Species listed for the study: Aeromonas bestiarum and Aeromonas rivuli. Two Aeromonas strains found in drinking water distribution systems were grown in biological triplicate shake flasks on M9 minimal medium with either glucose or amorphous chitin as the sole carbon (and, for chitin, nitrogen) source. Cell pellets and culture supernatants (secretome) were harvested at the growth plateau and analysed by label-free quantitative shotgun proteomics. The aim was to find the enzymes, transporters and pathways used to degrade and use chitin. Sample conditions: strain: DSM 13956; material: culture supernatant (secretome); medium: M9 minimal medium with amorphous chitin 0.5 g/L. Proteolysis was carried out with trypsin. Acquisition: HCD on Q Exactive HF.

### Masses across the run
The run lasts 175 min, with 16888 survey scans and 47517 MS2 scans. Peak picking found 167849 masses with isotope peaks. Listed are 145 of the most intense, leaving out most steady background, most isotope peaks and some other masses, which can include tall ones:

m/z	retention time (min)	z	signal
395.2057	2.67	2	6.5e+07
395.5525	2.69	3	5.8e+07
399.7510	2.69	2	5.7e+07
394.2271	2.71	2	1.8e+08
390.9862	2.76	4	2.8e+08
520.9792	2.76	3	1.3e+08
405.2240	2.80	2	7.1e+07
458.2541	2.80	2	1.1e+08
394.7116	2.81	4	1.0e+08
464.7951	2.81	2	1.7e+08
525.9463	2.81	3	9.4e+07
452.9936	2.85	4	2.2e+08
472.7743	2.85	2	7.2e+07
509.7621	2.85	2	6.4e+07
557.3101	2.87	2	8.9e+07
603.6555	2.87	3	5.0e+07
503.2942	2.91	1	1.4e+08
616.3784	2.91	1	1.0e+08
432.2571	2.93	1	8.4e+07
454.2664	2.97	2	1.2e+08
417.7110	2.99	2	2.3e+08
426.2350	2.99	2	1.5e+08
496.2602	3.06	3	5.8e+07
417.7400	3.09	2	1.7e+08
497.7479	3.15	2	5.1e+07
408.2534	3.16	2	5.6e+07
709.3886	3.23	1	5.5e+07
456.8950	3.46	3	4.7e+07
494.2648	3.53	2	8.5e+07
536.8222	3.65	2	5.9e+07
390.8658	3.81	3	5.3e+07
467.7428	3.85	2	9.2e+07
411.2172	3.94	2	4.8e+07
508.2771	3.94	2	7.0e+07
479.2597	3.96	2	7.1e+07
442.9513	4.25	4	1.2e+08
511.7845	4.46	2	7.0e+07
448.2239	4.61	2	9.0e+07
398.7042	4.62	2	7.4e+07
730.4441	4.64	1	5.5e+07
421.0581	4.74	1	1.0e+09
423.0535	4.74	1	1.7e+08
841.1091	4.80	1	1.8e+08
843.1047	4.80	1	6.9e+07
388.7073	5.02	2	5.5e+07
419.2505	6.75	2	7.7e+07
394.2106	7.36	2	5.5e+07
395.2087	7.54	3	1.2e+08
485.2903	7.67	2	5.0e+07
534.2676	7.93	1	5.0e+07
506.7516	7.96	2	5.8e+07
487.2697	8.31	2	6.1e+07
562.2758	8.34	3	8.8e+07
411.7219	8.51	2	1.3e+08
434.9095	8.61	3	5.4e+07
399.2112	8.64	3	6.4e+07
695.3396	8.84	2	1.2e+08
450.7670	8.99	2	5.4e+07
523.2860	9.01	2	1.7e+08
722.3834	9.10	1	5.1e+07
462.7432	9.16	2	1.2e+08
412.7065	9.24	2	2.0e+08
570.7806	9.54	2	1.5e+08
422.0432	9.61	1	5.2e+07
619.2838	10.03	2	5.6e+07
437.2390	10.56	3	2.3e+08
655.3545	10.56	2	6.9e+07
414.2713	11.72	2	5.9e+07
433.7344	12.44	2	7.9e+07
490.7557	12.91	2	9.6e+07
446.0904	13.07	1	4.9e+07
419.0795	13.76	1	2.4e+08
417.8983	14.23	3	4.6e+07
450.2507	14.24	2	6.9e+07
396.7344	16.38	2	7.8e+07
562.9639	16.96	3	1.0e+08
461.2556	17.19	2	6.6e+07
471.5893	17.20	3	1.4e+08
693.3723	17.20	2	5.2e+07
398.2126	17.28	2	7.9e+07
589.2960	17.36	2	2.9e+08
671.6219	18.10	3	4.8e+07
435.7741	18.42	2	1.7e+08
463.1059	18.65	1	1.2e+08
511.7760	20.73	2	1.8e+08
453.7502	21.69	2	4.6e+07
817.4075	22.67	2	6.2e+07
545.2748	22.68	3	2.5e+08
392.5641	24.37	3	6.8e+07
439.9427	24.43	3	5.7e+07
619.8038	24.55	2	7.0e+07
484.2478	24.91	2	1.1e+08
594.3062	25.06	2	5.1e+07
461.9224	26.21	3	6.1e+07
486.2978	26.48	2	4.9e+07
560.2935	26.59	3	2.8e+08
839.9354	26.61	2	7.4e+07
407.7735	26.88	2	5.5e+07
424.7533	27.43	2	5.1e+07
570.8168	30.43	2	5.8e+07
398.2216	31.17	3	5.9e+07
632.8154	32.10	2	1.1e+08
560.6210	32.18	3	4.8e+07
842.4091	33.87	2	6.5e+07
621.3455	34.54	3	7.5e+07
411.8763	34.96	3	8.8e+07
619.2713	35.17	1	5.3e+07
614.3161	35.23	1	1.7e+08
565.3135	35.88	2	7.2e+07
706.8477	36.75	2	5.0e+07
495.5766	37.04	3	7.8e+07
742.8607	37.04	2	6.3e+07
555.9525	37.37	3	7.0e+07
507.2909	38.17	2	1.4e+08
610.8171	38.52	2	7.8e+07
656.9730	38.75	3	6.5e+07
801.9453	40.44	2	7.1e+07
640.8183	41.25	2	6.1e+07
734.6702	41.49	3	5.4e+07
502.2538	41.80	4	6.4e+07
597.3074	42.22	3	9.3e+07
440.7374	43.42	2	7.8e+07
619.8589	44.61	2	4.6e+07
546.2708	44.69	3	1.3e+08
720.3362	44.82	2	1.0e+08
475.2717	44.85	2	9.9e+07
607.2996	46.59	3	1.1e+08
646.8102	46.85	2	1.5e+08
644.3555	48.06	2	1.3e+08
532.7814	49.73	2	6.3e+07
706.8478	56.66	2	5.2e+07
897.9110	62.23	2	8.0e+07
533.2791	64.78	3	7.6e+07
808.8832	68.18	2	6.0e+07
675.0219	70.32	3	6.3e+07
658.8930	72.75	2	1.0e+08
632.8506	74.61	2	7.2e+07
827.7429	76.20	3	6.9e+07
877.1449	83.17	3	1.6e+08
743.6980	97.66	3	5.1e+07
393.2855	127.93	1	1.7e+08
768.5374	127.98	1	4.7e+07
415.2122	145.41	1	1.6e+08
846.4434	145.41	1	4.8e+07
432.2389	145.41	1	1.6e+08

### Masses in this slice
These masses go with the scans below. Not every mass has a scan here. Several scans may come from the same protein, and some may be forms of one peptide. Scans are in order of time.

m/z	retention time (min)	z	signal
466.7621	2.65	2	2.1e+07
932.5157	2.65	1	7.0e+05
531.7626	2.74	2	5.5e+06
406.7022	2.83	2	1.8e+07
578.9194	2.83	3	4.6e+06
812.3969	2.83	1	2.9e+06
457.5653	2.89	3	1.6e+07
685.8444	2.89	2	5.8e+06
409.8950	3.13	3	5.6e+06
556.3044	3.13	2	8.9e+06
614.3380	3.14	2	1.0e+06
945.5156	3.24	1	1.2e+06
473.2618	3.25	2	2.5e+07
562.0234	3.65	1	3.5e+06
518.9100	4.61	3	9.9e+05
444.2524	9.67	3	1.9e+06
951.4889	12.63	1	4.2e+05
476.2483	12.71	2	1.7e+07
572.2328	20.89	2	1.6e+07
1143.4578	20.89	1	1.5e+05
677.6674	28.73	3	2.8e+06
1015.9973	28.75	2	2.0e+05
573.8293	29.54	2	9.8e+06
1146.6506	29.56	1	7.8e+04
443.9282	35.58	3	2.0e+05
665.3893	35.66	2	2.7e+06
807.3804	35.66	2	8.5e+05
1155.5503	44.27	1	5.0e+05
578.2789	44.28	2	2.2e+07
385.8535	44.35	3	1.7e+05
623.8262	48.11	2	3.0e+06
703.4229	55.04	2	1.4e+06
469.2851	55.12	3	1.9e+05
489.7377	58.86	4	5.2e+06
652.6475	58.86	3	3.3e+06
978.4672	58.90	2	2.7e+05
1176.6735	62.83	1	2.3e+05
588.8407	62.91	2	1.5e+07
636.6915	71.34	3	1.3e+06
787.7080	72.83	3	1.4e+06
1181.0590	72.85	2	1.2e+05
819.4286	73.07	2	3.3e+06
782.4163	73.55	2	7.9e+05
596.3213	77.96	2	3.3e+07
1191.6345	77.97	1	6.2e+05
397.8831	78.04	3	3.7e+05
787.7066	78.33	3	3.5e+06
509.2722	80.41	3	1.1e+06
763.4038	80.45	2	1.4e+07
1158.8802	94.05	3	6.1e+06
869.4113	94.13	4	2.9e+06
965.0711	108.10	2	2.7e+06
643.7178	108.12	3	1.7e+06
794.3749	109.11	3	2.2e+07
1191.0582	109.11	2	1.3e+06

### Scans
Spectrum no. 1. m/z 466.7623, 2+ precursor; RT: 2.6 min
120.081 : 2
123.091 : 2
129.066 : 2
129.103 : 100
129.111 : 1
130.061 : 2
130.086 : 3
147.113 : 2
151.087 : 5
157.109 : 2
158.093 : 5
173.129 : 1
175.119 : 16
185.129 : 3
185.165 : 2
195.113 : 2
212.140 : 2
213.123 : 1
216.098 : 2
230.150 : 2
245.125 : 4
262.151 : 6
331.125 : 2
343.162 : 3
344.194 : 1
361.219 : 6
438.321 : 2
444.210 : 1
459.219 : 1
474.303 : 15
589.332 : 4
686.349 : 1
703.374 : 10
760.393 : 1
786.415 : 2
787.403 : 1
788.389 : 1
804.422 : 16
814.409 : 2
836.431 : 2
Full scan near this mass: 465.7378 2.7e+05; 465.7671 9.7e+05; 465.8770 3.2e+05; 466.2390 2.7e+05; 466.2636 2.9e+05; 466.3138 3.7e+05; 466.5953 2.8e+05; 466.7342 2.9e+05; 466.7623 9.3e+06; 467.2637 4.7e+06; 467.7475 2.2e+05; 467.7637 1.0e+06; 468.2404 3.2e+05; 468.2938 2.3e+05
Proposed peptide: KTNDLVSR
Estimated confidence: very strong
Protein: Uncharacterized protein (OB935_03180, A0ABT7PUZ2, Aeromonas bestiarum)
Annotated peaks: 157.109 y1-H2O; 158.093 y1-NH3; 175.119 y1; 212.140 b2-H2O; 213.123 b2-NH3; 230.150 b2; 245.125 y2-NH3; 262.151 y2; 331.125 internal TND; 343.162 internal NDL; 344.194 b3; 361.219 y3; 444.210 internal TNDL; 459.219 b4; 474.303 y4; 589.332 y5; 686.349 y6-NH3; 703.374 y6; 786.415 y7-H2O; 787.403 y7-NH3; 804.422 y7

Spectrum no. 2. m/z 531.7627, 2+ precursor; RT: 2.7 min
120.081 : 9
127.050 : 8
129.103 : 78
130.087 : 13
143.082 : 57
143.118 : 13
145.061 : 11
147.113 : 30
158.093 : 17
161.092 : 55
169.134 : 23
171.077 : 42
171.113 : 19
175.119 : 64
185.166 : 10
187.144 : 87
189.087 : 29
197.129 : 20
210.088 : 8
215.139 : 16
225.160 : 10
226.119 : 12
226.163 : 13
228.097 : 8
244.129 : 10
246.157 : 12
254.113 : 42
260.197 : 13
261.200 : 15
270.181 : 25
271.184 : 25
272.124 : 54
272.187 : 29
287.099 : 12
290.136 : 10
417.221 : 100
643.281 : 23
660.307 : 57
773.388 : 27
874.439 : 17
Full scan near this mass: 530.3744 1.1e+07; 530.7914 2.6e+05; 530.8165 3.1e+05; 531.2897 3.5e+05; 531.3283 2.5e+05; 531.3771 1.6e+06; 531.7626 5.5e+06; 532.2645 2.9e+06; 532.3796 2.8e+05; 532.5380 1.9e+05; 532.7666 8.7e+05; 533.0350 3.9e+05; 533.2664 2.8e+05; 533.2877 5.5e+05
Proposed peptide: TSTLQDGNAR
Estimated confidence: very strong
Protein: Uncharacterized protein (OB935_03180, A0ABT7PUZ2, Aeromonas bestiarum)
Annotated peaks: 158.093 y1-NH3; 161.092 a2; 171.077 b2-H2O; 175.119 y1; 187.144 internal TL-CO; 189.087 b2; 197.129 internal TL-H2O; 215.139 internal TL; 246.157 y2; 272.124 b3-H2O; 287.099 internal DGN; 290.136 b3; 417.221 y4; 643.281 y6-NH3; 660.307 y6; 773.388 y7; 874.439 y8

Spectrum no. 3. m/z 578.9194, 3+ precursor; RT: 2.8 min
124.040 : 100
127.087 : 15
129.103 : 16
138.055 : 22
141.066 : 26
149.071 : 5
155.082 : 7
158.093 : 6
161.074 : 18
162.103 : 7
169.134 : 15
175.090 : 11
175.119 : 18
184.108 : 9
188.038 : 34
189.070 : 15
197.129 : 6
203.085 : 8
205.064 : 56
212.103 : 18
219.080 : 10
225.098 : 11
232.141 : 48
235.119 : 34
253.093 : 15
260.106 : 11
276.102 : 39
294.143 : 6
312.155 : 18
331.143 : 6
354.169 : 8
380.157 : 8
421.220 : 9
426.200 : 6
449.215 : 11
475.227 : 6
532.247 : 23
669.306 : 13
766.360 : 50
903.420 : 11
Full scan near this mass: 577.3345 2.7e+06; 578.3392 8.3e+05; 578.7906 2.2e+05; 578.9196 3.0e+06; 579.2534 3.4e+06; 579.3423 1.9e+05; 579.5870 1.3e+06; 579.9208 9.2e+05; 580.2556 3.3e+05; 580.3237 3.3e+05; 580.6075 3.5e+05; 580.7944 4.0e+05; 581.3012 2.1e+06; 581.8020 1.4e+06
Proposed peptide: GM[Oxidation]AMNPVDHPHGGGEGR
Estimated confidence: moderate
Alternatives: GMAM[Oxidation]NPVDHPHGGGEGR (very weak)
Protein: Large ribosomal subunit protein uL2 (rplB, A0AAP4JFT0, Aeromonas bestiarum)
Annotated peaks (first sequence): 141.066 b2-CH4SO; 158.093 y1-NH3; 175.119 y1; 205.064 b2; 212.103 b3-CH4SO; 232.141 y2; 276.102 b3; 312.155 internal PVD; 426.200 internal NPVD; 449.215 internal PVDH; 475.227 y5; 532.247 y6; 669.306 y7; 766.360 y8; 903.420 y9

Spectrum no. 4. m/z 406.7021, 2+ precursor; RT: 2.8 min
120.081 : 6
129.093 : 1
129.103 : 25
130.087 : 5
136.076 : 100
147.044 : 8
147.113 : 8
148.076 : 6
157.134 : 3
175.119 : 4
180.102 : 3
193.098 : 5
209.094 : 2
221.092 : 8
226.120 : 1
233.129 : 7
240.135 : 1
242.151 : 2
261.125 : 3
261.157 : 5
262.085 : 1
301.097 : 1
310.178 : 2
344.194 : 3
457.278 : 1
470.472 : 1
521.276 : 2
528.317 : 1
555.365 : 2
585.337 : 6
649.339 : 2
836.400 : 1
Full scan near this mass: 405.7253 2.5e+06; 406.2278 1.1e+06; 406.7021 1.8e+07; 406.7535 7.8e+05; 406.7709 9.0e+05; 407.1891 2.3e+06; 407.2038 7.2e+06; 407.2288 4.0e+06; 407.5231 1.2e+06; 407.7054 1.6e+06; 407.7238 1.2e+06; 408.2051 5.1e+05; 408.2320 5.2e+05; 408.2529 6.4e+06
Proposed peptide: YGAIM[Oxidation]NK
Estimated confidence: very strong
Protein: Uncharacterized protein (OB935_03180, A0ABT7PUZ2, Aeromonas bestiarum)
Annotated peaks: 129.103 y1-H2O; 130.087 y1-NH3; 136.076 Imm-Y; 147.113 y1; 193.098 a2; 221.092 b2; 242.151 internal GAI; 261.125 internal IM[Oxidation]; 261.157 y2; 262.085 internal M[Oxidation]N; 344.194 y3-CH4SO; 457.278 y4-CH4SO; 521.276 y4; 528.317 y5-CH4SO; 585.337 y6-CH4SO; 649.339 y6

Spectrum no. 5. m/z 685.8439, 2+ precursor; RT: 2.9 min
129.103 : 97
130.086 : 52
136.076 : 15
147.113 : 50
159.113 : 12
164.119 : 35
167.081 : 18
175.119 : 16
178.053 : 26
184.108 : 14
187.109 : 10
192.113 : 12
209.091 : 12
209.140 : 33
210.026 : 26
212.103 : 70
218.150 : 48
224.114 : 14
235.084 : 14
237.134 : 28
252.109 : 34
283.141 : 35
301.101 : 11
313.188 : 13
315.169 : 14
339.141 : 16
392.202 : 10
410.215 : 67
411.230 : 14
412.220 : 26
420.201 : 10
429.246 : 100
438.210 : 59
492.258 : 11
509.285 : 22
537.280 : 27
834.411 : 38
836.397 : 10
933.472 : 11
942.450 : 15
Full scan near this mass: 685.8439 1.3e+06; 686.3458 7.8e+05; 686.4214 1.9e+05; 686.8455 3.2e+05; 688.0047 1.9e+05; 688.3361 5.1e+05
Proposed peptide: VSNHVGYANPNAK
Estimated confidence: very strong
Protein: Putrescine-binding periplasmic protein (OB959_16350, A0AAW7IG54, Aeromonas bestiarum)
Annotated peaks: 129.103 y1-H2O; 130.086 y1-NH3; 136.076 Imm-Y; 147.113 y1; 159.113 a2; 184.108 internal NP-CO; 187.109 b2; 209.140 internal HV-CO; 212.103 internal NP; 218.150 y2; 224.114 internal NH-CO; 237.134 internal HV; 252.109 internal NH; 283.141 b3-H2O; 315.169 y3-NH3; 339.141 internal SNH; 410.215 a4; 412.220 y4-NH3; 420.201 b4-H2O; 429.246 y4; 438.210 b4; 509.285 a5; 537.280 b5; 834.411 y8; 933.472 y9; 942.450 b9

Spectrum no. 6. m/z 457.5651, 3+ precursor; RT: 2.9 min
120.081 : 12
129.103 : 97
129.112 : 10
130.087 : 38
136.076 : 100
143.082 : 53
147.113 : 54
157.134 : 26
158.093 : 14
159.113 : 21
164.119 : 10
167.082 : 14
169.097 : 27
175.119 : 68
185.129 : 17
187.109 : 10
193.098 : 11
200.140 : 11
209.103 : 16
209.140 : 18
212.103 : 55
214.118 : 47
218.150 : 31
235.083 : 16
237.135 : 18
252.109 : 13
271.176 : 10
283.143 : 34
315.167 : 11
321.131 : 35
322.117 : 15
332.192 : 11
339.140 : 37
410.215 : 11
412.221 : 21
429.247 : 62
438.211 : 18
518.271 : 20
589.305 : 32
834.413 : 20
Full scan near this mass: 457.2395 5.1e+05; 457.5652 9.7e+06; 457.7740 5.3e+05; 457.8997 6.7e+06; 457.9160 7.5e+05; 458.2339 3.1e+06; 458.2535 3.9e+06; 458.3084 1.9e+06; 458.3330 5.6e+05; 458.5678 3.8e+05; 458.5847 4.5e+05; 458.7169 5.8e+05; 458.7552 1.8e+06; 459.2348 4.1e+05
The same neutral mass as scan 5, at another charge and at about the same time. Recurring here: that scan's b2, b4, y1, y2, y4 and y8.
Proposed peptide: VSNHVGYANPNAK
Estimated confidence: very strong
Protein: Putrescine-binding periplasmic protein (OB959_16350, A0AAW7IG54, Aeromonas bestiarum)
Annotated peaks: 129.103 y1-H2O; 130.087 y1-NH3; 136.076 Imm-Y; 147.113 y1; 159.113 a2; 169.097 b2-H2O; 187.109 b2; 200.140 y2-H2O; 209.140 internal HV-CO; 212.103 internal NP; 218.150 y2; 237.135 internal HV; 252.109 internal NH; 283.143 b3-H2O; 315.167 y3-NH3; 321.131 internal SNH-H2O; 332.192 y3; 339.140 internal SNH; 410.215 a4; 412.221 y4-NH3; 429.247 y4; 438.211 b4; 834.413 y8

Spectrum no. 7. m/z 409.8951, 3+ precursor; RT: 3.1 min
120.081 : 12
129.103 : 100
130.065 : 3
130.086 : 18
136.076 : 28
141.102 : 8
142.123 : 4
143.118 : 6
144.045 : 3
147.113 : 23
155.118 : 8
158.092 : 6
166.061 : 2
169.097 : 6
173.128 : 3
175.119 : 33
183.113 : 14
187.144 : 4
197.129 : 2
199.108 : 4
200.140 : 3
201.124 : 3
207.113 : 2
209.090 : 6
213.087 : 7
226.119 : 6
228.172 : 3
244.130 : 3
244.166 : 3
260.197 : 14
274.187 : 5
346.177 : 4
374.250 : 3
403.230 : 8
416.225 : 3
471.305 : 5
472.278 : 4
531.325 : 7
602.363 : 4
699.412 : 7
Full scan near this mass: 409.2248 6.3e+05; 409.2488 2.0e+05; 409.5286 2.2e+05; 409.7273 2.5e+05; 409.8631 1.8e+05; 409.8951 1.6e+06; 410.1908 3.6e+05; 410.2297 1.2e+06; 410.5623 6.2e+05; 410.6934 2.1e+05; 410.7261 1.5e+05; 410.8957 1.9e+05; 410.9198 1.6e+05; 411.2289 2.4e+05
Proposed peptide: DKDGIPAKVER
Estimated confidence: very strong
Protein: Large ribosomal subunit protein uL2 (rplB, A0AAP4JFT0, Aeromonas bestiarum)
Annotated peaks: 158.092 y1-NH3; 175.119 y1; 226.119 b2-H2O; 244.130 b2; 403.230 y3; 531.325 y4; 602.363 y5; 699.412 y6

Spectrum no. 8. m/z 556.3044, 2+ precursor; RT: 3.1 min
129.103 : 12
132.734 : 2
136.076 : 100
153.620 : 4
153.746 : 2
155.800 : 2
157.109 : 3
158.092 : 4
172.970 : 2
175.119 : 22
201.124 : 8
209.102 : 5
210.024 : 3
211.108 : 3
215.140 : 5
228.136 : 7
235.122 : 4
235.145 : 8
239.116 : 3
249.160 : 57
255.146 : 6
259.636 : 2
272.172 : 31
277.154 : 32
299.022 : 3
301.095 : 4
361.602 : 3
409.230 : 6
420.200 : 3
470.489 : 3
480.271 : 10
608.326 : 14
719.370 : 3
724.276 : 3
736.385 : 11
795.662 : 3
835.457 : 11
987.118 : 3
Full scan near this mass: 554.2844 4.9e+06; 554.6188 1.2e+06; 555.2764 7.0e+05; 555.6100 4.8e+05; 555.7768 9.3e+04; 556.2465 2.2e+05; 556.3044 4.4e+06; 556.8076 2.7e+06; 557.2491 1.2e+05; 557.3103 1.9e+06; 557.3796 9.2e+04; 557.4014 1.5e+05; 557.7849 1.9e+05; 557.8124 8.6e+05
Proposed peptide: LYVQQAHPR
Estimated confidence: very strong
Protein: Putrescine-binding periplasmic protein (OB959_16350, A0AAW7IG54, Aeromonas bestiarum)
Annotated peaks: 136.076 Imm-Y; 157.109 y1-H2O; 158.092 y1-NH3; 175.119 y1; 209.102 internal AH; 228.136 internal VQ; 249.160 a2; 255.146 y2-NH3; 272.172 y2; 277.154 b2; 409.230 y3; 480.271 y4; 608.326 y5; 736.385 y6; 835.457 y7

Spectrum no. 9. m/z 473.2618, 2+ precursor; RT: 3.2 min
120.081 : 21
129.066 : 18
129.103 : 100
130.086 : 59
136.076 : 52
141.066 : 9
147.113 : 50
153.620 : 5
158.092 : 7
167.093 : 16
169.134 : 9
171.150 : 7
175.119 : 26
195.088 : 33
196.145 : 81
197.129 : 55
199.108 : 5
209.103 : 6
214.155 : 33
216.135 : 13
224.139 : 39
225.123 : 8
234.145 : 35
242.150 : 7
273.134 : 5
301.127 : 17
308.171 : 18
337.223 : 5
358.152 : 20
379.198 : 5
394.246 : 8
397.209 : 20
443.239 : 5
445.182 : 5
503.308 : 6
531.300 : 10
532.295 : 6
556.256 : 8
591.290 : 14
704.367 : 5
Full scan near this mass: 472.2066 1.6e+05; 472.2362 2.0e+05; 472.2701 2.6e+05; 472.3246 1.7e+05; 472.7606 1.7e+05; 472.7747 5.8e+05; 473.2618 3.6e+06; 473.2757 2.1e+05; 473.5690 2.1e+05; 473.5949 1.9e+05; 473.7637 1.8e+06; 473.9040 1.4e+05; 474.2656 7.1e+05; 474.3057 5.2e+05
Proposed peptide: QLIGHYSK
Estimated confidence: very strong
Protein: Uncharacterized protein (OB935_03180, A0ABT7PUZ2, Aeromonas bestiarum)
Annotated peaks: 129.103 y1-H2O; 130.086 y1-NH3; 136.076 Imm-Y; 147.113 y1; 167.093 internal GH-CO; 195.088 internal GH; 214.155 a2; 216.135 y2-H2O; 224.139 b2-H2O; 225.123 b2-NH3; 234.145 y2; 242.150 b2; 308.171 internal IGH; 337.223 b3-H2O; 358.152 internal GHY; 379.198 y3-H2O; 394.246 b4-H2O; 397.209 y3; 445.182 internal GHYS; 531.300 b5-H2O; 591.290 y5; 704.367 y6

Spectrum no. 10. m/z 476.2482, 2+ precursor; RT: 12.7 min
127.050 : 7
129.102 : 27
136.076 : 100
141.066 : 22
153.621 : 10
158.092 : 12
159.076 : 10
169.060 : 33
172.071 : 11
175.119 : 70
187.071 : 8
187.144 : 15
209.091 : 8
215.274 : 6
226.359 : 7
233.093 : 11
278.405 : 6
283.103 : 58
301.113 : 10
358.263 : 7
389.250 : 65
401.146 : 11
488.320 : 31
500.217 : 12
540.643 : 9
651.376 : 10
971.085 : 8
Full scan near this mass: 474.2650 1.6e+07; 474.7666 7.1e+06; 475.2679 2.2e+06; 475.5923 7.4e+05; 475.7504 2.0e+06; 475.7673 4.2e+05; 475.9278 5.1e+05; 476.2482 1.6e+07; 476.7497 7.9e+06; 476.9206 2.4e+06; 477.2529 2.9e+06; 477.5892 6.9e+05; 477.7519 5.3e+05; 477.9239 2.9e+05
Proposed peptide: EGNYVTLR
Estimated confidence: very strong
Protein: Large ribosomal subunit protein uL2 (rplB, A0AAP4JFT0, Aeromonas bestiarum)
Annotated peaks: 136.076 Imm-Y; 158.092 y1-NH3; 159.076 a2; 169.060 b2-H2O; 172.071 internal GN; 175.119 y1; 187.071 b2; 283.103 b3-H2O; 301.113 b3; 389.250 y3; 488.320 y4; 651.376 y5

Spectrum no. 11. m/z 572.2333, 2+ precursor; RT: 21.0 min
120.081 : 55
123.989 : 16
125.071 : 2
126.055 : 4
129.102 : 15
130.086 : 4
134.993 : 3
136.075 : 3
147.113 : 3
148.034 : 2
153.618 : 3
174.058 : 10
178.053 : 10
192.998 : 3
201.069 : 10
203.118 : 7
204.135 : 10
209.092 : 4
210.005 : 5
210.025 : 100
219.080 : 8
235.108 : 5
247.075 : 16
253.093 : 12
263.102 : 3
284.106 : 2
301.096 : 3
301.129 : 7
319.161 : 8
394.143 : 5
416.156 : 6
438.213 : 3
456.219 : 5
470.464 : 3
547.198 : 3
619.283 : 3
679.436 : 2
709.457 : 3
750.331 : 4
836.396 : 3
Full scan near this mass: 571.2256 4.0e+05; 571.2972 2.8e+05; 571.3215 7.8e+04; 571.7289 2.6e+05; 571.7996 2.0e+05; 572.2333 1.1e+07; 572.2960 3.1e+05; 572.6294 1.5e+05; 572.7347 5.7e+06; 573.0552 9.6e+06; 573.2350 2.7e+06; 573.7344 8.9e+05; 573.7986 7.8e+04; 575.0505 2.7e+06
Proposed peptide: MDFMYHDGK
Estimated confidence: very strong
Protein: Uncharacterized protein (OB935_03180, A0ABT7PUZ2, Aeromonas bestiarum)
Annotated peaks: 120.081 Imm-F; 129.102 y1-H2O; 130.086 y1-NH3; 136.075 Imm-Y; 147.113 y1; 204.135 y2; 219.080 a2; 247.075 b2; 319.161 y3; 394.143 b3; 416.156 internal YHD; 438.213 y4-H2O; 456.219 y4; 547.198 internal MYHD; 619.283 y5

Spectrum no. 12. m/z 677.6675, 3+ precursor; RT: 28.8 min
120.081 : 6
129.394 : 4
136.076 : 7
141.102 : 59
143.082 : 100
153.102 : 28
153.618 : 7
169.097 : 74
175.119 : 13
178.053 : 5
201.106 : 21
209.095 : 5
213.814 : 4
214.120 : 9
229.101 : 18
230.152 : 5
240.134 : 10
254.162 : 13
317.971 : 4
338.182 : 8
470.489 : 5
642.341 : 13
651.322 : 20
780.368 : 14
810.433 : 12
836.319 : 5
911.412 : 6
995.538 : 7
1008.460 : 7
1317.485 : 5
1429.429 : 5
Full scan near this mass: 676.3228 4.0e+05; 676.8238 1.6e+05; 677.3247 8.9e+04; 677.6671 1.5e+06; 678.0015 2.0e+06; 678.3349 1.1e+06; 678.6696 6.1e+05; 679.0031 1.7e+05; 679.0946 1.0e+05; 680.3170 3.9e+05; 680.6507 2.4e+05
Proposed peptide: AAAPAPRPYQPMEGAANYR
Estimated confidence: strong
Protein: Aspartate/tyrosine/aromatic aminotransferase (OB959_09075, A0AAW7I829, Aeromonas bestiarum)
Annotated peaks: 136.076 Imm-Y; 143.082 b2; 175.119 y1; 214.120 b3; 240.134 internal AAP; 338.182 y2; 642.341 internal PRPYQ; 651.322 y6; 780.368 y7; 911.412 y8; 1008.460 y9

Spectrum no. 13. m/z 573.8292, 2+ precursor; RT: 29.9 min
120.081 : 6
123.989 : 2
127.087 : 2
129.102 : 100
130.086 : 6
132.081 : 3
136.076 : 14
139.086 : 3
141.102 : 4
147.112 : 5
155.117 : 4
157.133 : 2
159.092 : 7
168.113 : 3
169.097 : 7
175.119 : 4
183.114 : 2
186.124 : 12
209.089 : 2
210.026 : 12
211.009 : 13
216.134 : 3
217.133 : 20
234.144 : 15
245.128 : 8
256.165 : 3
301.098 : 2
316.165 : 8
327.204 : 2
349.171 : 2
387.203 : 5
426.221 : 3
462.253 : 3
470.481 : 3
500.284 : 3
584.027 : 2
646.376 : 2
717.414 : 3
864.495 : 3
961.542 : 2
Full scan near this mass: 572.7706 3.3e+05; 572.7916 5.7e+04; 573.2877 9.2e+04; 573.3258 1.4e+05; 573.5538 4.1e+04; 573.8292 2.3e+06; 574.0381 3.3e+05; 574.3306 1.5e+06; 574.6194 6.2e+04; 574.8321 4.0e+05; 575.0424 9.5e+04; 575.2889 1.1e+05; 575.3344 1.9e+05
Proposed peptide: GKPFAALLDSK
Estimated confidence: very strong
Protein: Large ribosomal subunit protein uL2 (rplB, A0AAP4JFT0, Aeromonas bestiarum)
Annotated peaks: 120.081 Imm-F; 129.102 y1-H2O; 130.086 y1-NH3; 147.112 y1; 168.113 b2-H2O; 169.097 b2-NH3; 186.124 b2; 216.134 y2-H2O; 234.144 y2; 256.165 internal AAL; 316.165 internal PFA; 349.171 y3; 387.203 internal PFAA; 462.253 y4; 500.284 internal PFAAL; 646.376 y6; 717.414 y7; 961.542 y9

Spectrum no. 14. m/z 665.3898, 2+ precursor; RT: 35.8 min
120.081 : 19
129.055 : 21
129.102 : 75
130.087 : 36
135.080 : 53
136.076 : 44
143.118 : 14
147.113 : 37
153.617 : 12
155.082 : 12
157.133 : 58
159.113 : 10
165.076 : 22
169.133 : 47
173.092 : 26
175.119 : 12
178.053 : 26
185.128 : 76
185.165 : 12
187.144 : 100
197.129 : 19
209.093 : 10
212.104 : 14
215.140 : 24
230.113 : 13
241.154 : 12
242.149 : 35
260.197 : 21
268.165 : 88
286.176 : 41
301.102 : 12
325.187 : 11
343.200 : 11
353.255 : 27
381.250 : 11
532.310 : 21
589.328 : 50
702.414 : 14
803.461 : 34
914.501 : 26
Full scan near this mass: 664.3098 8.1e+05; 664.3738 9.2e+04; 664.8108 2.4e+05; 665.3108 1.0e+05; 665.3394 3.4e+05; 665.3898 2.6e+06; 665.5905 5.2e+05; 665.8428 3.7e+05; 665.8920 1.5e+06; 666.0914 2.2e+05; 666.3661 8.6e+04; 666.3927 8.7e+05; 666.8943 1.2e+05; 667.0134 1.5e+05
Proposed peptide: IATIQTIGGSGALK
Estimated confidence: very strong
Protein: Aspartate/tyrosine/aromatic aminotransferase (OB959_09075, A0AAW7I829, Aeromonas bestiarum)
Annotated peaks: 129.102 y1-H2O; 130.087 y1-NH3; 147.113 y1; 155.082 internal AT-H2O; 157.133 a2; 173.092 internal AT; 185.128 b2; 187.144 internal TI-CO; 197.129 internal TI-H2O; 212.104 internal QT-H2O; 215.140 internal TI; 230.113 internal QT; 242.149 internal IQ; 260.197 y2; 268.165 b3-H2O; 286.176 b3; 343.200 y8-NH3^2; 381.250 b4-H2O; 532.310 y6; 589.328 y7; 702.414 y8; 803.461 y9; 914.501 y10-NH3

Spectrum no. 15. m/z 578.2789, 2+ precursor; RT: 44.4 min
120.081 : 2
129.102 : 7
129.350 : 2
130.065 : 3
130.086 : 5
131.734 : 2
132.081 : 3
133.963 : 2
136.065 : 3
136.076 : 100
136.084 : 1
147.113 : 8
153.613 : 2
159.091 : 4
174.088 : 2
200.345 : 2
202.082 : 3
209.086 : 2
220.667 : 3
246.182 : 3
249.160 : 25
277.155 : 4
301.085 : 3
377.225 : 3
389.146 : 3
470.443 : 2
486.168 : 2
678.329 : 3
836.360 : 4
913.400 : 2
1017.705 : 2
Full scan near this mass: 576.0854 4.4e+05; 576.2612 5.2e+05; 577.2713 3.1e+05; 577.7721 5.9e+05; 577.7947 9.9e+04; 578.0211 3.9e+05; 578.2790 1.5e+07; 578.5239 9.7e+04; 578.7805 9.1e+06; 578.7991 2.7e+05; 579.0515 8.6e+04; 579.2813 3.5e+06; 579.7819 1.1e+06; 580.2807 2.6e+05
Proposed peptide: LYNSWDMVK
Estimated confidence: strong
Protein: Uncharacterized protein (OB935_03180, A0ABT7PUZ2, Aeromonas bestiarum)
Annotated peaks: 129.102 y1-H2O; 130.086 y1-NH3; 136.076 Imm-Y; 147.113 y1; 159.091 Imm-W; 174.088 internal NS-CO; 202.082 internal NS; 246.182 y2; 249.160 a2; 277.155 b2; 377.225 y3; 389.146 internal SWD; 678.329 y5

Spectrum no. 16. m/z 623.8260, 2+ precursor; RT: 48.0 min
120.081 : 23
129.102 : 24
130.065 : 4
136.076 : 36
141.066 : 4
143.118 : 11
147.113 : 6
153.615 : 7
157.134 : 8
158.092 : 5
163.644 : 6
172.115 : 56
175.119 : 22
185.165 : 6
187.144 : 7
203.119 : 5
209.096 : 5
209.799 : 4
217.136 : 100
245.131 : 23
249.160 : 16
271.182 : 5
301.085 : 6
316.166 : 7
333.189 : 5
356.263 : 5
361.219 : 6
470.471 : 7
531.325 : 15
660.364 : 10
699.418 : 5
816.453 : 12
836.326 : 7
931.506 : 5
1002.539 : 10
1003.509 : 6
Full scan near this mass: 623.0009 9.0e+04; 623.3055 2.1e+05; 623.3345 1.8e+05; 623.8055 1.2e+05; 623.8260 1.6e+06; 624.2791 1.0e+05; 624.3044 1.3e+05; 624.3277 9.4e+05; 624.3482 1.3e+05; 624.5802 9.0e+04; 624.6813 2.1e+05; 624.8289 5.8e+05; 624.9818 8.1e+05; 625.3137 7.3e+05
Proposed peptide: MLADGVEGIVSR
Estimated confidence: very strong
Protein: Dihydroxyacetone kinase subunit DhaL (dhaL, A0AAW7I9I9, Aeromonas bestiarum)
Annotated peaks: 158.092 y1-NH3; 175.119 y1; 217.136 a2; 245.131 b2; 316.166 b3; 361.219 y3; 531.325 y5; 660.364 y6; 816.453 y8

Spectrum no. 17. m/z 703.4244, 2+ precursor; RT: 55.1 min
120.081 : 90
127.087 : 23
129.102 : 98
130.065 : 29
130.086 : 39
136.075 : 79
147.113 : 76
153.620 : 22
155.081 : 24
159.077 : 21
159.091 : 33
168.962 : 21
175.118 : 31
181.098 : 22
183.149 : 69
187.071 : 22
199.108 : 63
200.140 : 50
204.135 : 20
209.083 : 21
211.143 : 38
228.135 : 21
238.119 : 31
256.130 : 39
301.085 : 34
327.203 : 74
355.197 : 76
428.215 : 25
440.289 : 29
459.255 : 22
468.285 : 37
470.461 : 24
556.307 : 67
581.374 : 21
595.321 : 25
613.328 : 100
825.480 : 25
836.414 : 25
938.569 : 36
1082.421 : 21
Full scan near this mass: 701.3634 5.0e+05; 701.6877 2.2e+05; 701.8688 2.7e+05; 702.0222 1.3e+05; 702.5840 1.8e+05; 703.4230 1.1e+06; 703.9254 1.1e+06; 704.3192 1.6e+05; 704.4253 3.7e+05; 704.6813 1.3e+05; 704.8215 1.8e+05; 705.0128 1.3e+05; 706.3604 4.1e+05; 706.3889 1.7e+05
Proposed peptide: IPTGVLLVGPPGTGK
Estimated confidence: very strong
Protein: ATP-dependent zinc metalloprotease FtsH (ftsH, A0AAW7HZE9, Aeromonas bestiarum)
Annotated peaks: 129.102 y1-H2O; 130.086 y1-NH3; 147.113 y1; 183.149 a2; 204.135 y2; 211.143 b2; 238.119 internal PTG-H2O; 256.130 internal PTG; 355.197 internal PTGV; 440.289 a5; 459.255 y5; 468.285 b5; 556.307 y6; 581.374 b6; 595.321 y7-H2O; 613.328 y7; 825.480 y9; 938.569 y10

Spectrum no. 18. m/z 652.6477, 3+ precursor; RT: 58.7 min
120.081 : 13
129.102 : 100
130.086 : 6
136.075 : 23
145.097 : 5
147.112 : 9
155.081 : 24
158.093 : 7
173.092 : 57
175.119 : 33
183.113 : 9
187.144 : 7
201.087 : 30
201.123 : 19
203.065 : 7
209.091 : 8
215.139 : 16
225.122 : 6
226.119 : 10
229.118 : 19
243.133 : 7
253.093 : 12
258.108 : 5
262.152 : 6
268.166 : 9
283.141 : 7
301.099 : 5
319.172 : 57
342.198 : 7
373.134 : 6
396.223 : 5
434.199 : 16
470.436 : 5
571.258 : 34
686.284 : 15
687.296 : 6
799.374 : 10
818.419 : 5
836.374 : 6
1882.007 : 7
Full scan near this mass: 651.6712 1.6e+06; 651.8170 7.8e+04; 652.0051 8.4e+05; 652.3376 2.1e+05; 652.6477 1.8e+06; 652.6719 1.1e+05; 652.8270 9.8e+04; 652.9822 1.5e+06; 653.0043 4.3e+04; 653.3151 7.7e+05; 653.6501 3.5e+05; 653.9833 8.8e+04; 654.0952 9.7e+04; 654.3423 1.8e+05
Proposed peptide: AEGDKLDLSDLLDHDGSR
Estimated confidence: very strong
Protein: Type I secretion C-terminal target domain-containing protein (OB935_20120, A0ABT7Q458, Aeromonas bestiarum)
Annotated peaks: 158.093 y1-NH3; 173.092 a2; 175.119 y1; 183.113 internal LS-H2O; 201.087 b2; 201.123 internal LS; 203.065 internal SD; 209.091 y4-NH3^2; 229.118 internal LD; 253.093 internal DH; 258.108 b3; 262.152 y2; 319.172 y3; 373.134 b4; 434.199 y4; 571.258 y5; 686.284 y6; 799.374 y7

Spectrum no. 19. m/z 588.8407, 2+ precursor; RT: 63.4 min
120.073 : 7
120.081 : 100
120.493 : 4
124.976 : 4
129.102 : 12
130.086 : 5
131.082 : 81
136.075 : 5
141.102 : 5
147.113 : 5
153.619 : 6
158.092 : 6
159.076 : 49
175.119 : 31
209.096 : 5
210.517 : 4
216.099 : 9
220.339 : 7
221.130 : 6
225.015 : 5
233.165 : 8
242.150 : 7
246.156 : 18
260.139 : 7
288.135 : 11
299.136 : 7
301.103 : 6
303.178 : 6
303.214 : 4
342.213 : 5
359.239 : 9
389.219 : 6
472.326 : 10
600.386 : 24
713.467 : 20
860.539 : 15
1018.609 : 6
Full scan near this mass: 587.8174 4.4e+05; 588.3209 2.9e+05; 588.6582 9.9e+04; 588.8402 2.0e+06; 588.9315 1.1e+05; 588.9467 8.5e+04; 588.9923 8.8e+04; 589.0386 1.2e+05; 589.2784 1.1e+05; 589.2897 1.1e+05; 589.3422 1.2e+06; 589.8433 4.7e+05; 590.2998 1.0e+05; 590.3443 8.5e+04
Proposed peptide: SAGTFIQILAR
Estimated confidence: very strong
Protein: Large ribosomal subunit protein uL2 (rplB, A0AAP4JFT0, Aeromonas bestiarum)
Annotated peaks: 120.081 Imm-F; 131.082 a2; 158.092 y1-NH3; 159.076 b2; 175.119 y1; 216.099 b3; 242.150 internal IQ; 246.156 y2; 299.136 b4-H2O; 342.213 y3-NH3; 359.239 y3; 389.219 internal FIQ; 472.326 y4; 600.386 y5; 713.467 y6; 860.539 y7; 1018.609 y9

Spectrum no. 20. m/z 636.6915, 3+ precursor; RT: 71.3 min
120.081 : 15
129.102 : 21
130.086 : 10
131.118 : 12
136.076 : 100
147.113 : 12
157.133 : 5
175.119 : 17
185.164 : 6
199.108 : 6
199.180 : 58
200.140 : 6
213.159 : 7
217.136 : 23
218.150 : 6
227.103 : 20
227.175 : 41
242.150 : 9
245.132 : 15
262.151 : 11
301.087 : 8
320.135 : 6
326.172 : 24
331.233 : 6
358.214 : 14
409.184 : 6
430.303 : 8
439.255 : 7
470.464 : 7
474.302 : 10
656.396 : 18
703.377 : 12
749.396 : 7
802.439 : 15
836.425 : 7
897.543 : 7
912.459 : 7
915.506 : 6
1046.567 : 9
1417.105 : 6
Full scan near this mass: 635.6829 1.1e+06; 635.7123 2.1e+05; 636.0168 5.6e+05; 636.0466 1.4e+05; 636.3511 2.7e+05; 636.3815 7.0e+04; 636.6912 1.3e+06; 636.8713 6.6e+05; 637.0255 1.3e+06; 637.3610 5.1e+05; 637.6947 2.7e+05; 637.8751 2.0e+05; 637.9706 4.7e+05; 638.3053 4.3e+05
Proposed peptide: EAHALINYVLQPEVIAK
Estimated confidence: very strong
Protein: Putrescine-binding periplasmic protein (OB959_16350, A0AAW7IG54, Aeromonas bestiarum)
Annotated peaks: 129.102 y1-H2O; 130.086 y1-NH3; 136.076 Imm-Y; 147.113 y1; 200.140 y2-H2O; 218.150 y2; 320.135 b3-H2O; 326.172 internal PEV; 331.233 y3; 409.184 b4; 430.303 y4; 439.255 internal PEVI; 656.396 y6; 749.396 b7; 897.543 y8; 912.459 b8

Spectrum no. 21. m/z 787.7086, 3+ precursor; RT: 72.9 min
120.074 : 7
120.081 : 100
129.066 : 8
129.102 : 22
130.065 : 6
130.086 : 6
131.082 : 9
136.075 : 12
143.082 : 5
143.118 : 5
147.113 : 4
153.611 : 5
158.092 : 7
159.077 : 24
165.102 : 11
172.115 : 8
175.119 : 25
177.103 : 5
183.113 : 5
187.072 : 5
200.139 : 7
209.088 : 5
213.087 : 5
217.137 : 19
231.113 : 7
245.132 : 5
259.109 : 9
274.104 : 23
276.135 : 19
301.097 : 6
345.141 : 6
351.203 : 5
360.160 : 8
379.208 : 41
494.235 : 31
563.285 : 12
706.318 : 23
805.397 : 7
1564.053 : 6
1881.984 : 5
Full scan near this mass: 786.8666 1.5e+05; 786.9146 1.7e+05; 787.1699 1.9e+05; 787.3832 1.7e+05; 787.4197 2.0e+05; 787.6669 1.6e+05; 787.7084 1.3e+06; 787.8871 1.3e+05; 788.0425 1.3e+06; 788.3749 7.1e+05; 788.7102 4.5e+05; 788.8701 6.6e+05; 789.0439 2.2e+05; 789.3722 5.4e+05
Proposed peptide: TGDASLSLHNGVEFQVPDN[Deamidated]GFR
Estimated confidence: strong
Protein: Uncharacterized protein (OB935_03180, A0ABT7PUZ2, Aeromonas bestiarum)
Annotated peaks: 120.081 Imm-F; 131.082 a2; 158.092 y1-NH3; 159.077 b2; 175.119 y1; 187.072 internal DA; 213.087 internal PD; 274.104 b3; 276.135 internal FQ; 345.141 b4; 379.208 y3; 494.235 y4; 706.318 y6

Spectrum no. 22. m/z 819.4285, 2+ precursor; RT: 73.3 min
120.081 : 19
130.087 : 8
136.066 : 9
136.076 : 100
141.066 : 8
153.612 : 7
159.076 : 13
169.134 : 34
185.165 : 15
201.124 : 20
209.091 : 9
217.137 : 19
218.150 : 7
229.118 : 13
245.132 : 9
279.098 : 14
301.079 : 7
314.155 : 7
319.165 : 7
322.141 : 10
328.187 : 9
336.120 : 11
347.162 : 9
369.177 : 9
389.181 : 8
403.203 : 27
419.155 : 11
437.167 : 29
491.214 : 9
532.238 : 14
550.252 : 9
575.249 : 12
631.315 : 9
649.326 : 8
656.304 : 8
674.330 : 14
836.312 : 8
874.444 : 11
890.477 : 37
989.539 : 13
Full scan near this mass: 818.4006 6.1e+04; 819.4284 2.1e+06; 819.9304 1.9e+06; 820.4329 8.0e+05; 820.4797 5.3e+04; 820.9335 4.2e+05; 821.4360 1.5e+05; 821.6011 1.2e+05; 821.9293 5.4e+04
Proposed peptide: TGYDLVVPSNNFLAK
Estimated confidence: very strong
Protein: Putrescine-binding periplasmic protein (OB959_16350, A0AAW7IG54, Aeromonas bestiarum)
Annotated peaks: 120.081 Imm-F; 130.087 y1-NH3; 136.076 Imm-Y; 141.066 b2-H2O; 159.076 b2; 201.124 y2-NH3; 218.150 y2; 229.118 internal DL; 279.098 internal YD; 322.141 b3; 328.187 internal DLV; 336.120 internal GYD; 419.155 b4-H2O; 437.167 b4; 532.238 b5-H2O; 550.252 b5; 631.315 b6-H2O; 649.326 b6; 890.477 y8; 989.539 y9

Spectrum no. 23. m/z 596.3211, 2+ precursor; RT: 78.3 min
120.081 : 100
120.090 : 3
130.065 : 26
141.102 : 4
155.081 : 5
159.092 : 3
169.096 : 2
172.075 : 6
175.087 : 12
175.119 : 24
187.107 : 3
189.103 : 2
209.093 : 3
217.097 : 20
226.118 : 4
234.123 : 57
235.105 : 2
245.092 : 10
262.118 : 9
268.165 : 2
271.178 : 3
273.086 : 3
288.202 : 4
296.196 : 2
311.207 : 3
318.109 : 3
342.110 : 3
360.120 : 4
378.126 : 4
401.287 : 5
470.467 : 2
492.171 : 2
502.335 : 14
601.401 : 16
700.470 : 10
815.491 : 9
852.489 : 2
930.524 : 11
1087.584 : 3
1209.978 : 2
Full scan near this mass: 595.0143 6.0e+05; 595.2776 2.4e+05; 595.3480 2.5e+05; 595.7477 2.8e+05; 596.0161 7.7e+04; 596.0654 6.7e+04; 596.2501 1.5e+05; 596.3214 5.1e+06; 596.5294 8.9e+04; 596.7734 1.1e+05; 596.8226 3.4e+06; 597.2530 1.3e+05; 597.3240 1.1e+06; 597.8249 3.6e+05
Proposed peptide: NFDDVVTLLR
Estimated confidence: very strong
Protein: Uncharacterized protein (OB935_03180, A0ABT7PUZ2, Aeromonas bestiarum)
Annotated peaks: 120.081 Imm-F; 175.119 y1; 234.123 a2; 245.092 b2-NH3; 262.118 b2; 271.178 y2-NH3; 288.202 y2; 360.120 b3-NH3; 401.287 y3; 492.171 b4; 502.335 y4; 601.401 y5; 700.470 y6; 815.491 y7; 930.524 y8

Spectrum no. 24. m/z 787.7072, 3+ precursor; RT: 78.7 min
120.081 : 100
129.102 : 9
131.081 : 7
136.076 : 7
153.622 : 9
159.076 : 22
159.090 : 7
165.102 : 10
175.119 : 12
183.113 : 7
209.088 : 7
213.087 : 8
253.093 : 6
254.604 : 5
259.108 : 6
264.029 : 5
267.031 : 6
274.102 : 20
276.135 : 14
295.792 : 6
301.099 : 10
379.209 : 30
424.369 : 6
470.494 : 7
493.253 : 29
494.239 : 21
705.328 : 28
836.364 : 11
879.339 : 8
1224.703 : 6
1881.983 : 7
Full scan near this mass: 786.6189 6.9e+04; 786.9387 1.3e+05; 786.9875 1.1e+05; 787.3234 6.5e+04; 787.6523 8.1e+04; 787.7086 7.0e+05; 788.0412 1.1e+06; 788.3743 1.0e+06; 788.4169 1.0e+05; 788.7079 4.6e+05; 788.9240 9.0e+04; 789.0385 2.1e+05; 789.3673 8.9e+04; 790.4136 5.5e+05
The same precursor as scan 21, but 6 min later. A modification may sit on another residue here, which would move the fragments between the two sites. Shared peaks include that scan's b2, b3, y1 and y3.
Proposed peptide: TGDASLSLHN[Deamidated]GVEFQVPDNGFR
Estimated confidence: moderate
Protein: Uncharacterized protein (OB935_03180, A0ABT7PUZ2, Aeromonas bestiarum), if the peptide is right
Annotated peaks: 120.081 Imm-F; 131.081 a2; 159.076 b2; 175.119 y1; 213.087 internal PD; 253.093 internal HN[Deamidated]; 274.102 b3; 276.135 internal FQ; 379.209 y3; 493.253 y4; 705.328 y6

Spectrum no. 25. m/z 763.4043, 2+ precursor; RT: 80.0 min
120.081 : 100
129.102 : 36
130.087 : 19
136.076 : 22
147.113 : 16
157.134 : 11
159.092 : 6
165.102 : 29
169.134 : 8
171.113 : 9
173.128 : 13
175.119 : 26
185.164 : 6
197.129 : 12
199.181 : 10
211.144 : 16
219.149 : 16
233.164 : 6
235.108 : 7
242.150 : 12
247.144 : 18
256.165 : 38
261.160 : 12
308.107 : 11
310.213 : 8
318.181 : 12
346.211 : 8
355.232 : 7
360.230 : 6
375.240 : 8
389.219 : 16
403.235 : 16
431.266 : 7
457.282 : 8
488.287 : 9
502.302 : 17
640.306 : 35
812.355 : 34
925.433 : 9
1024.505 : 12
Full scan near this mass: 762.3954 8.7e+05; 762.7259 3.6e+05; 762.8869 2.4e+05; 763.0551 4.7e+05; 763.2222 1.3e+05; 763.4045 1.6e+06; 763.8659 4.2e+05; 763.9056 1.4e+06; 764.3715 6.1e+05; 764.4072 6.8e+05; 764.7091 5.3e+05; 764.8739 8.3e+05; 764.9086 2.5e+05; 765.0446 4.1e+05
Proposed peptide: AAIFVVLGN[Deamidated]GSSFSR
Estimated confidence: very strong
Protein: Uncharacterized protein (OB935_03180, A0ABT7PUZ2, Aeromonas bestiarum)
Annotated peaks: 120.081 Imm-F; 171.113 internal LG; 175.119 y1; 219.149 internal FV-CO; 233.164 internal IF-CO; 235.108 internal SF; 247.144 internal FV; 256.165 b3; 261.160 internal IF; 346.211 internal FVV; 360.230 internal IFV; 375.240 a4; 403.235 b4; 431.266 internal AIFV; 502.302 b5; 640.306 y6; 812.355 y8; 925.433 y9; 1024.505 y10

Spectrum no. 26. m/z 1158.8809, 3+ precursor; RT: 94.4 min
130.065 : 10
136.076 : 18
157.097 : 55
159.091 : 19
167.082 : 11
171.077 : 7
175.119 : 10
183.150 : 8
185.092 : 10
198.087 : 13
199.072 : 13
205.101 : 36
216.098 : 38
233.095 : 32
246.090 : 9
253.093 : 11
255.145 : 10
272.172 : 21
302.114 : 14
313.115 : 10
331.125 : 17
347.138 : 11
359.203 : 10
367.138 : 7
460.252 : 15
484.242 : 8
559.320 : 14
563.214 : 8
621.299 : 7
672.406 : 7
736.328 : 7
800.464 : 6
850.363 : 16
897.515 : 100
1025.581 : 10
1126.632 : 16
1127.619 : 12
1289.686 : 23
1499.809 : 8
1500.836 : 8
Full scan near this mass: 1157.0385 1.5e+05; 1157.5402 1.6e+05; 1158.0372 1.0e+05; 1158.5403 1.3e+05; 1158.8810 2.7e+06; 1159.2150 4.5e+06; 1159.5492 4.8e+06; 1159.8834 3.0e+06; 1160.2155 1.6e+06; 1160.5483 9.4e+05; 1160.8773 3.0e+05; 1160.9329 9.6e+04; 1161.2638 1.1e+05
Proposed peptide: TMNTDWDYVPSIADHDNPIYTQPGALVTSPR
Estimated confidence: very strong
Protein: Uncharacterized protein (OB935_03180, A0ABT7PUZ2, Aeromonas bestiarum)
Annotated peaks: 136.076 Imm-Y; 157.097 internal PS-CO; 159.091 Imm-W; 167.082 internal PS-H2O; 175.119 y1; 185.092 internal PS; 198.087 internal NT-H2O; 205.101 a2; 216.098 internal NT; 233.095 b2; 246.090 internal MN; 253.093 internal DH; 255.145 y2-NH3; 272.172 y2; 302.114 internal DW; 313.115 internal NTD-H2O; 331.125 internal NTD; 347.138 b3; 359.203 y3; 367.138 internal HDN; 460.252 y4; 484.242 internal PSIAD; 559.320 y5; 563.214 b5; 621.299 internal PSIADH; 672.406 y6; 800.464 y8; 897.515 y9; 1025.581 y10; 1126.632 y11; 1289.686 y12

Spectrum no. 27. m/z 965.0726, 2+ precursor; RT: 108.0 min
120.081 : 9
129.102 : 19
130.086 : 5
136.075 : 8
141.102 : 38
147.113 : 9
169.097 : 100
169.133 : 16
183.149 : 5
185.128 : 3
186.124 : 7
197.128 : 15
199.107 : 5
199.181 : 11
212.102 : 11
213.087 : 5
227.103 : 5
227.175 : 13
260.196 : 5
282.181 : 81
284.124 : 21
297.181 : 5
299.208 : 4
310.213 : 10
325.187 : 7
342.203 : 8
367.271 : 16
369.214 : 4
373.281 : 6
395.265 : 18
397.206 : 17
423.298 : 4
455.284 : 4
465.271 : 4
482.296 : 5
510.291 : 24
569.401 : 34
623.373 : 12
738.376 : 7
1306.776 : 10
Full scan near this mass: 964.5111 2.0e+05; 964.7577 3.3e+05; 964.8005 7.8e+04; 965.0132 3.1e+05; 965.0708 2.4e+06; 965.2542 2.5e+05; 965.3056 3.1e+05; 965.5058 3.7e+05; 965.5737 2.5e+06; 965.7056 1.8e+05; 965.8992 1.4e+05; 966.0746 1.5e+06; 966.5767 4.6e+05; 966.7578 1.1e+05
Proposed peptide: LDPALLPNLANLDPVLLK
Estimated confidence: strong
Protein: Putrescine-binding periplasmic protein (OB959_16350, A0AAW7IG54, Aeromonas bestiarum)
Annotated peaks: 129.102 y1-H2O; 130.086 y1-NH3; 147.113 y1; 260.196 y2; 282.181 internal PAL; 284.124 internal DPA; 310.213 internal PVL; 325.187 internal LPN; 369.214 a4; 373.281 y3; 395.265 internal PALL; 397.206 b4; 423.298 internal PVLL; 482.296 a5; 510.291 b5; 569.401 y5; 623.373 b6; 1306.776 y12

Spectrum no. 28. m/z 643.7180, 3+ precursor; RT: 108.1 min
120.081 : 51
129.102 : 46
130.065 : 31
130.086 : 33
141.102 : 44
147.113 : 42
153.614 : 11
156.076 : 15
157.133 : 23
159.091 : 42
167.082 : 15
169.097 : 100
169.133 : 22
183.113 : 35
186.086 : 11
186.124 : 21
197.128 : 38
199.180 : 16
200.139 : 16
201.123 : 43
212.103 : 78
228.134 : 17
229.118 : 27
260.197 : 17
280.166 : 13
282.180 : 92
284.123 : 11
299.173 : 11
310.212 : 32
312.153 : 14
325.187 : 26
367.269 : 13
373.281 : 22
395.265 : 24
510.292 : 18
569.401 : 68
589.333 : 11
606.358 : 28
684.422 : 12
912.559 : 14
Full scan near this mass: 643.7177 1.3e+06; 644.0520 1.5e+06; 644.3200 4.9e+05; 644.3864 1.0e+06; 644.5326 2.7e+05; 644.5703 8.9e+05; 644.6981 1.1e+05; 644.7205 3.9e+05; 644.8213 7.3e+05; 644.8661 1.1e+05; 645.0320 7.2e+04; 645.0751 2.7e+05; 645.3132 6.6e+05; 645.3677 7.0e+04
Same neutral mass as scan 27, in a different charge state and at about the same time. Recurring here: that scan's b5, y1, y2, y3 and y5.
Proposed peptide: LDPALLPNLANLDPVLLK
Estimated confidence: strong
Protein: Putrescine-binding periplasmic protein (OB959_16350, A0AAW7IG54, Aeromonas bestiarum)
Annotated peaks: 129.102 y1-H2O; 130.086 y1-NH3; 147.113 y1; 201.123 a2; 229.118 b2; 260.197 y2; 282.180 internal PAL; 284.123 internal DPA; 299.173 internal NLA; 310.212 internal PVL; 312.153 internal DPV; 325.187 internal LPN; 373.281 y3; 395.265 internal PALL; 510.292 b5; 569.401 y5; 606.358 internal PALLPN; 684.422 y6

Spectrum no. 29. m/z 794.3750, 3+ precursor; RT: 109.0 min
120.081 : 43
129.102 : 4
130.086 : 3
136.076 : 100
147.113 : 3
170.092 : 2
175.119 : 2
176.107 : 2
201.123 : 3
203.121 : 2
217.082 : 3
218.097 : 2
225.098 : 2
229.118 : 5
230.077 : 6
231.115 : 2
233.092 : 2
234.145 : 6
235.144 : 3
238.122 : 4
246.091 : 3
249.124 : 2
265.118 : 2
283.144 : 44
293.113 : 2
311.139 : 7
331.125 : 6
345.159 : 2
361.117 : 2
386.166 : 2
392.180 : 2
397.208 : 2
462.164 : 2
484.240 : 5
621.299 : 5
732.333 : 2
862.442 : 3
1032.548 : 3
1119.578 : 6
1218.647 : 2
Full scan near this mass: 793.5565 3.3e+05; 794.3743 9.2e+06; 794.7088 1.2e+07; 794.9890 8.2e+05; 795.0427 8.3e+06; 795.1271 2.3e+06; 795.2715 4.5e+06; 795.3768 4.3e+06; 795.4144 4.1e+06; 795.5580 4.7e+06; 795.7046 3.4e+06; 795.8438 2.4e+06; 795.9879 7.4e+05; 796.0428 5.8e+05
Proposed peptide: YFTDNMVEYVSGLLQHSYSK
Estimated confidence: very strong
Protein: Uncharacterized protein (OB935_03180, A0ABT7PUZ2, Aeromonas bestiarum)
Annotated peaks: 120.081 Imm-F; 129.102 y1-H2O; 130.086 y1-NH3; 136.076 Imm-Y; 147.113 y1; 201.123 internal VE-CO; 203.121 internal MV-CO; 217.082 internal TD; 218.097 internal NM-CO; 225.098 internal HS; 229.118 internal VE; 230.077 internal DN; 231.115 internal MV; 234.145 y2; 246.091 internal NM; 249.124 internal FT; 265.118 internal EY-CO; 283.144 a2; 293.113 internal EY; 311.139 b2; 331.125 internal TDN; 345.159 internal NMV; 361.117 internal DNM; 392.180 internal VEY; 397.208 y3; 462.164 internal TDNM; 484.240 y4; 621.299 y5; 732.333 y6-NH3; 862.442 y7; 1032.548 y9; 1119.578 y10; 1218.647 y11

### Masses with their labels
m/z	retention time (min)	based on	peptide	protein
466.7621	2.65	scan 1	KTNDLVSR	Uncharacterized protein (A0ABT7PUZ2)
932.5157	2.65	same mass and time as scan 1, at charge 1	KTNDLVSR	Uncharacterized protein (A0ABT7PUZ2)
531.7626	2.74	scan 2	TSTLQDGNAR	Uncharacterized protein (A0ABT7PUZ2)
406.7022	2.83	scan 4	YGAIM[Oxidation]NK	Uncharacterized protein (A0ABT7PUZ2)
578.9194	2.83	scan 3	GM[Oxidation]AMNPVDHPHGGGEGR (site uncertain)	rplB
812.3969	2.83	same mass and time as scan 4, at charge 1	YGAIM[Oxidation]NK	Uncharacterized protein (A0ABT7PUZ2)
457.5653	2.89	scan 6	VSNHVGYANPNAK	Putrescine-binding periplasmic protein (A0AAW7IG54)
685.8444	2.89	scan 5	VSNHVGYANPNAK	Putrescine-binding periplasmic protein (A0AAW7IG54)
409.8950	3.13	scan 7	DKDGIPAKVER	rplB
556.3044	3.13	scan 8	LYVQQAHPR	Putrescine-binding periplasmic protein (A0AAW7IG54)
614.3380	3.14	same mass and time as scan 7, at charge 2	DKDGIPAKVER	rplB
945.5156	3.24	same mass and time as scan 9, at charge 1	QLIGHYSK	Uncharacterized protein (A0ABT7PUZ2)
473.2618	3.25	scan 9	QLIGHYSK	Uncharacterized protein (A0ABT7PUZ2)
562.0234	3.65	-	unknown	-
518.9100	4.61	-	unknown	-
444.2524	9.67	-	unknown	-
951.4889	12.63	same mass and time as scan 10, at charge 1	EGNYVTLR	rplB
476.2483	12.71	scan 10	EGNYVTLR	rplB
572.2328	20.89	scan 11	MDFMYHDGK	Uncharacterized protein (A0ABT7PUZ2)
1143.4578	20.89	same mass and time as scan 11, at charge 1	MDFMYHDGK	Uncharacterized protein (A0ABT7PUZ2)
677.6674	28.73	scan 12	AAAPAPRPYQPMEGAANYR	Aspartate/tyrosine/aromatic aminotransferase (A0AAW7I829)
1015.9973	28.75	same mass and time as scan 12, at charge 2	AAAPAPRPYQPMEGAANYR	Aspartate/tyrosine/aromatic aminotransferase (A0AAW7I829)
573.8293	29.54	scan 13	GKPFAALLDSK	rplB
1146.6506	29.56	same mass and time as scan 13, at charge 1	GKPFAALLDSK	rplB
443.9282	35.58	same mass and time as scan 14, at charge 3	IATIQTIGGSGALK	Aspartate/tyrosine/aromatic aminotransferase (A0AAW7I829)
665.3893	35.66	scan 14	IATIQTIGGSGALK	Aspartate/tyrosine/aromatic aminotransferase (A0AAW7I829)
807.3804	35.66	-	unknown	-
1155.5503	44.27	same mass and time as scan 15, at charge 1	LYNSWDMVK	Uncharacterized protein (A0ABT7PUZ2)
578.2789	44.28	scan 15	LYNSWDMVK	Uncharacterized protein (A0ABT7PUZ2)
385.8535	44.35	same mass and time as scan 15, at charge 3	LYNSWDMVK	Uncharacterized protein (A0ABT7PUZ2)
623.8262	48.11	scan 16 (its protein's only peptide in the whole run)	MLADGVEGIVSR	dhaL (rests on one peptide)
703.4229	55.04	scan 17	IPTGVLLVGPPGTGK	ftsH
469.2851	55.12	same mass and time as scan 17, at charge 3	IPTGVLLVGPPGTGK	ftsH
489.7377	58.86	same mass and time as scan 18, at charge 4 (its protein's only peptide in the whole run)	AEGDKLDLSDLLDHDGSR	Type I secretion C-terminal target domain-containing protein (A0ABT7Q458) (rests on one peptide)
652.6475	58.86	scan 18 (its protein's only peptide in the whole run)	AEGDKLDLSDLLDHDGSR	Type I secretion C-terminal target domain-containing protein (A0ABT7Q458) (rests on one peptide)
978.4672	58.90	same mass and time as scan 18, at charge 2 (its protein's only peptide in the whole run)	AEGDKLDLSDLLDHDGSR	Type I secretion C-terminal target domain-containing protein (A0ABT7Q458) (rests on one peptide)
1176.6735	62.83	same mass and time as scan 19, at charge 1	SAGTFIQILAR	rplB
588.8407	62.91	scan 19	SAGTFIQILAR	rplB
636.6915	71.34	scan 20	EAHALINYVLQPEVIAK	Putrescine-binding periplasmic protein (A0AAW7IG54)
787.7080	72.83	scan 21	TGDASLSLHNGVEFQVPDN[Deamidated]GFR	Uncharacterized protein (A0ABT7PUZ2)
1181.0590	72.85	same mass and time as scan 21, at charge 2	TGDASLSLHNGVEFQVPDN[Deamidated]GFR	Uncharacterized protein (A0ABT7PUZ2)
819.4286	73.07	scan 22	TGYDLVVPSNNFLAK	Putrescine-binding periplasmic protein (A0AAW7IG54)
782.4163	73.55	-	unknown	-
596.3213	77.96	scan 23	NFDDVVTLLR	Uncharacterized protein (A0ABT7PUZ2)
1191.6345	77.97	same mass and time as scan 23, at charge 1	NFDDVVTLLR	Uncharacterized protein (A0ABT7PUZ2)
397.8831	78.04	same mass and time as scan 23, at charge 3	NFDDVVTLLR	Uncharacterized protein (A0ABT7PUZ2)
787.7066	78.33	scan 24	TGDASLSLHN[Deamidated]GVEFQVPDNGFR (uncertain)	Uncharacterized protein (A0ABT7PUZ2), if the peptide is right
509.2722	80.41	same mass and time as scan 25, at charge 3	AAIFVVLGN[Deamidated]GSSFSR	Uncharacterized protein (A0ABT7PUZ2)
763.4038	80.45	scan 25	AAIFVVLGN[Deamidated]GSSFSR	Uncharacterized protein (A0ABT7PUZ2)
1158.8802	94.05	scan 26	TMNTDWDYVPSIADHDNPIYTQPGALVTSPR	Uncharacterized protein (A0ABT7PUZ2)
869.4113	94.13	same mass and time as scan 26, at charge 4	TMNTDWDYVPSIADHDNPIYTQPGALVTSPR	Uncharacterized protein (A0ABT7PUZ2)
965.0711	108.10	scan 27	LDPALLPNLANLDPVLLK	Putrescine-binding periplasmic protein (A0AAW7IG54)
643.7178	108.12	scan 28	LDPALLPNLANLDPVLLK	Putrescine-binding periplasmic protein (A0AAW7IG54)
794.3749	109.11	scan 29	YFTDNMVEYVSGLLQHSYSK	Uncharacterized protein (A0ABT7PUZ2)
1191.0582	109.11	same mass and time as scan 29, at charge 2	YFTDNMVEYVSGLLQHSYSK	Uncharacterized protein (A0ABT7PUZ2)

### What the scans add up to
- Scans 1, 2, 4, 9, 11, 15, 21, 23, 25, 26 and 29: 11 peptides of Uncharacterized protein (OB935_03180, A0ABT7PUZ2, Aeromonas bestiarum). These scans cover residues 141-160, 171-179, 226-233, 322-331, 364-373, 654-684, 740-754, 895-911 and 917-945 of its 955 residues. Scan 24 may belong here too.
- Scans 3, 7, 10, 13 and 19: 5 peptides of Large ribosomal subunit protein uL2 (rplB, A0AAP4JFT0, Aeromonas bestiarum). These scans cover residues 27-37, 70-80, 157-175 and 222-238 of its 273 residues.
- Scans 5, 6, 8, 20, 22, 27 and 28: 5 peptides of Putrescine-binding periplasmic protein (OB959_16350, A0AAW7IG54, Aeromonas bestiarum). These scans cover residues 62-76, 86-103, 274-303 and 328-336 of its 353 residues.
- Scans 12 and 14: 2 peptides of Aspartate/tyrosine/aromatic aminotransferase (OB959_09075, A0AAW7I829, Aeromonas bestiarum). These scans cover residues 57-75 and 95-108 of its 398 residues.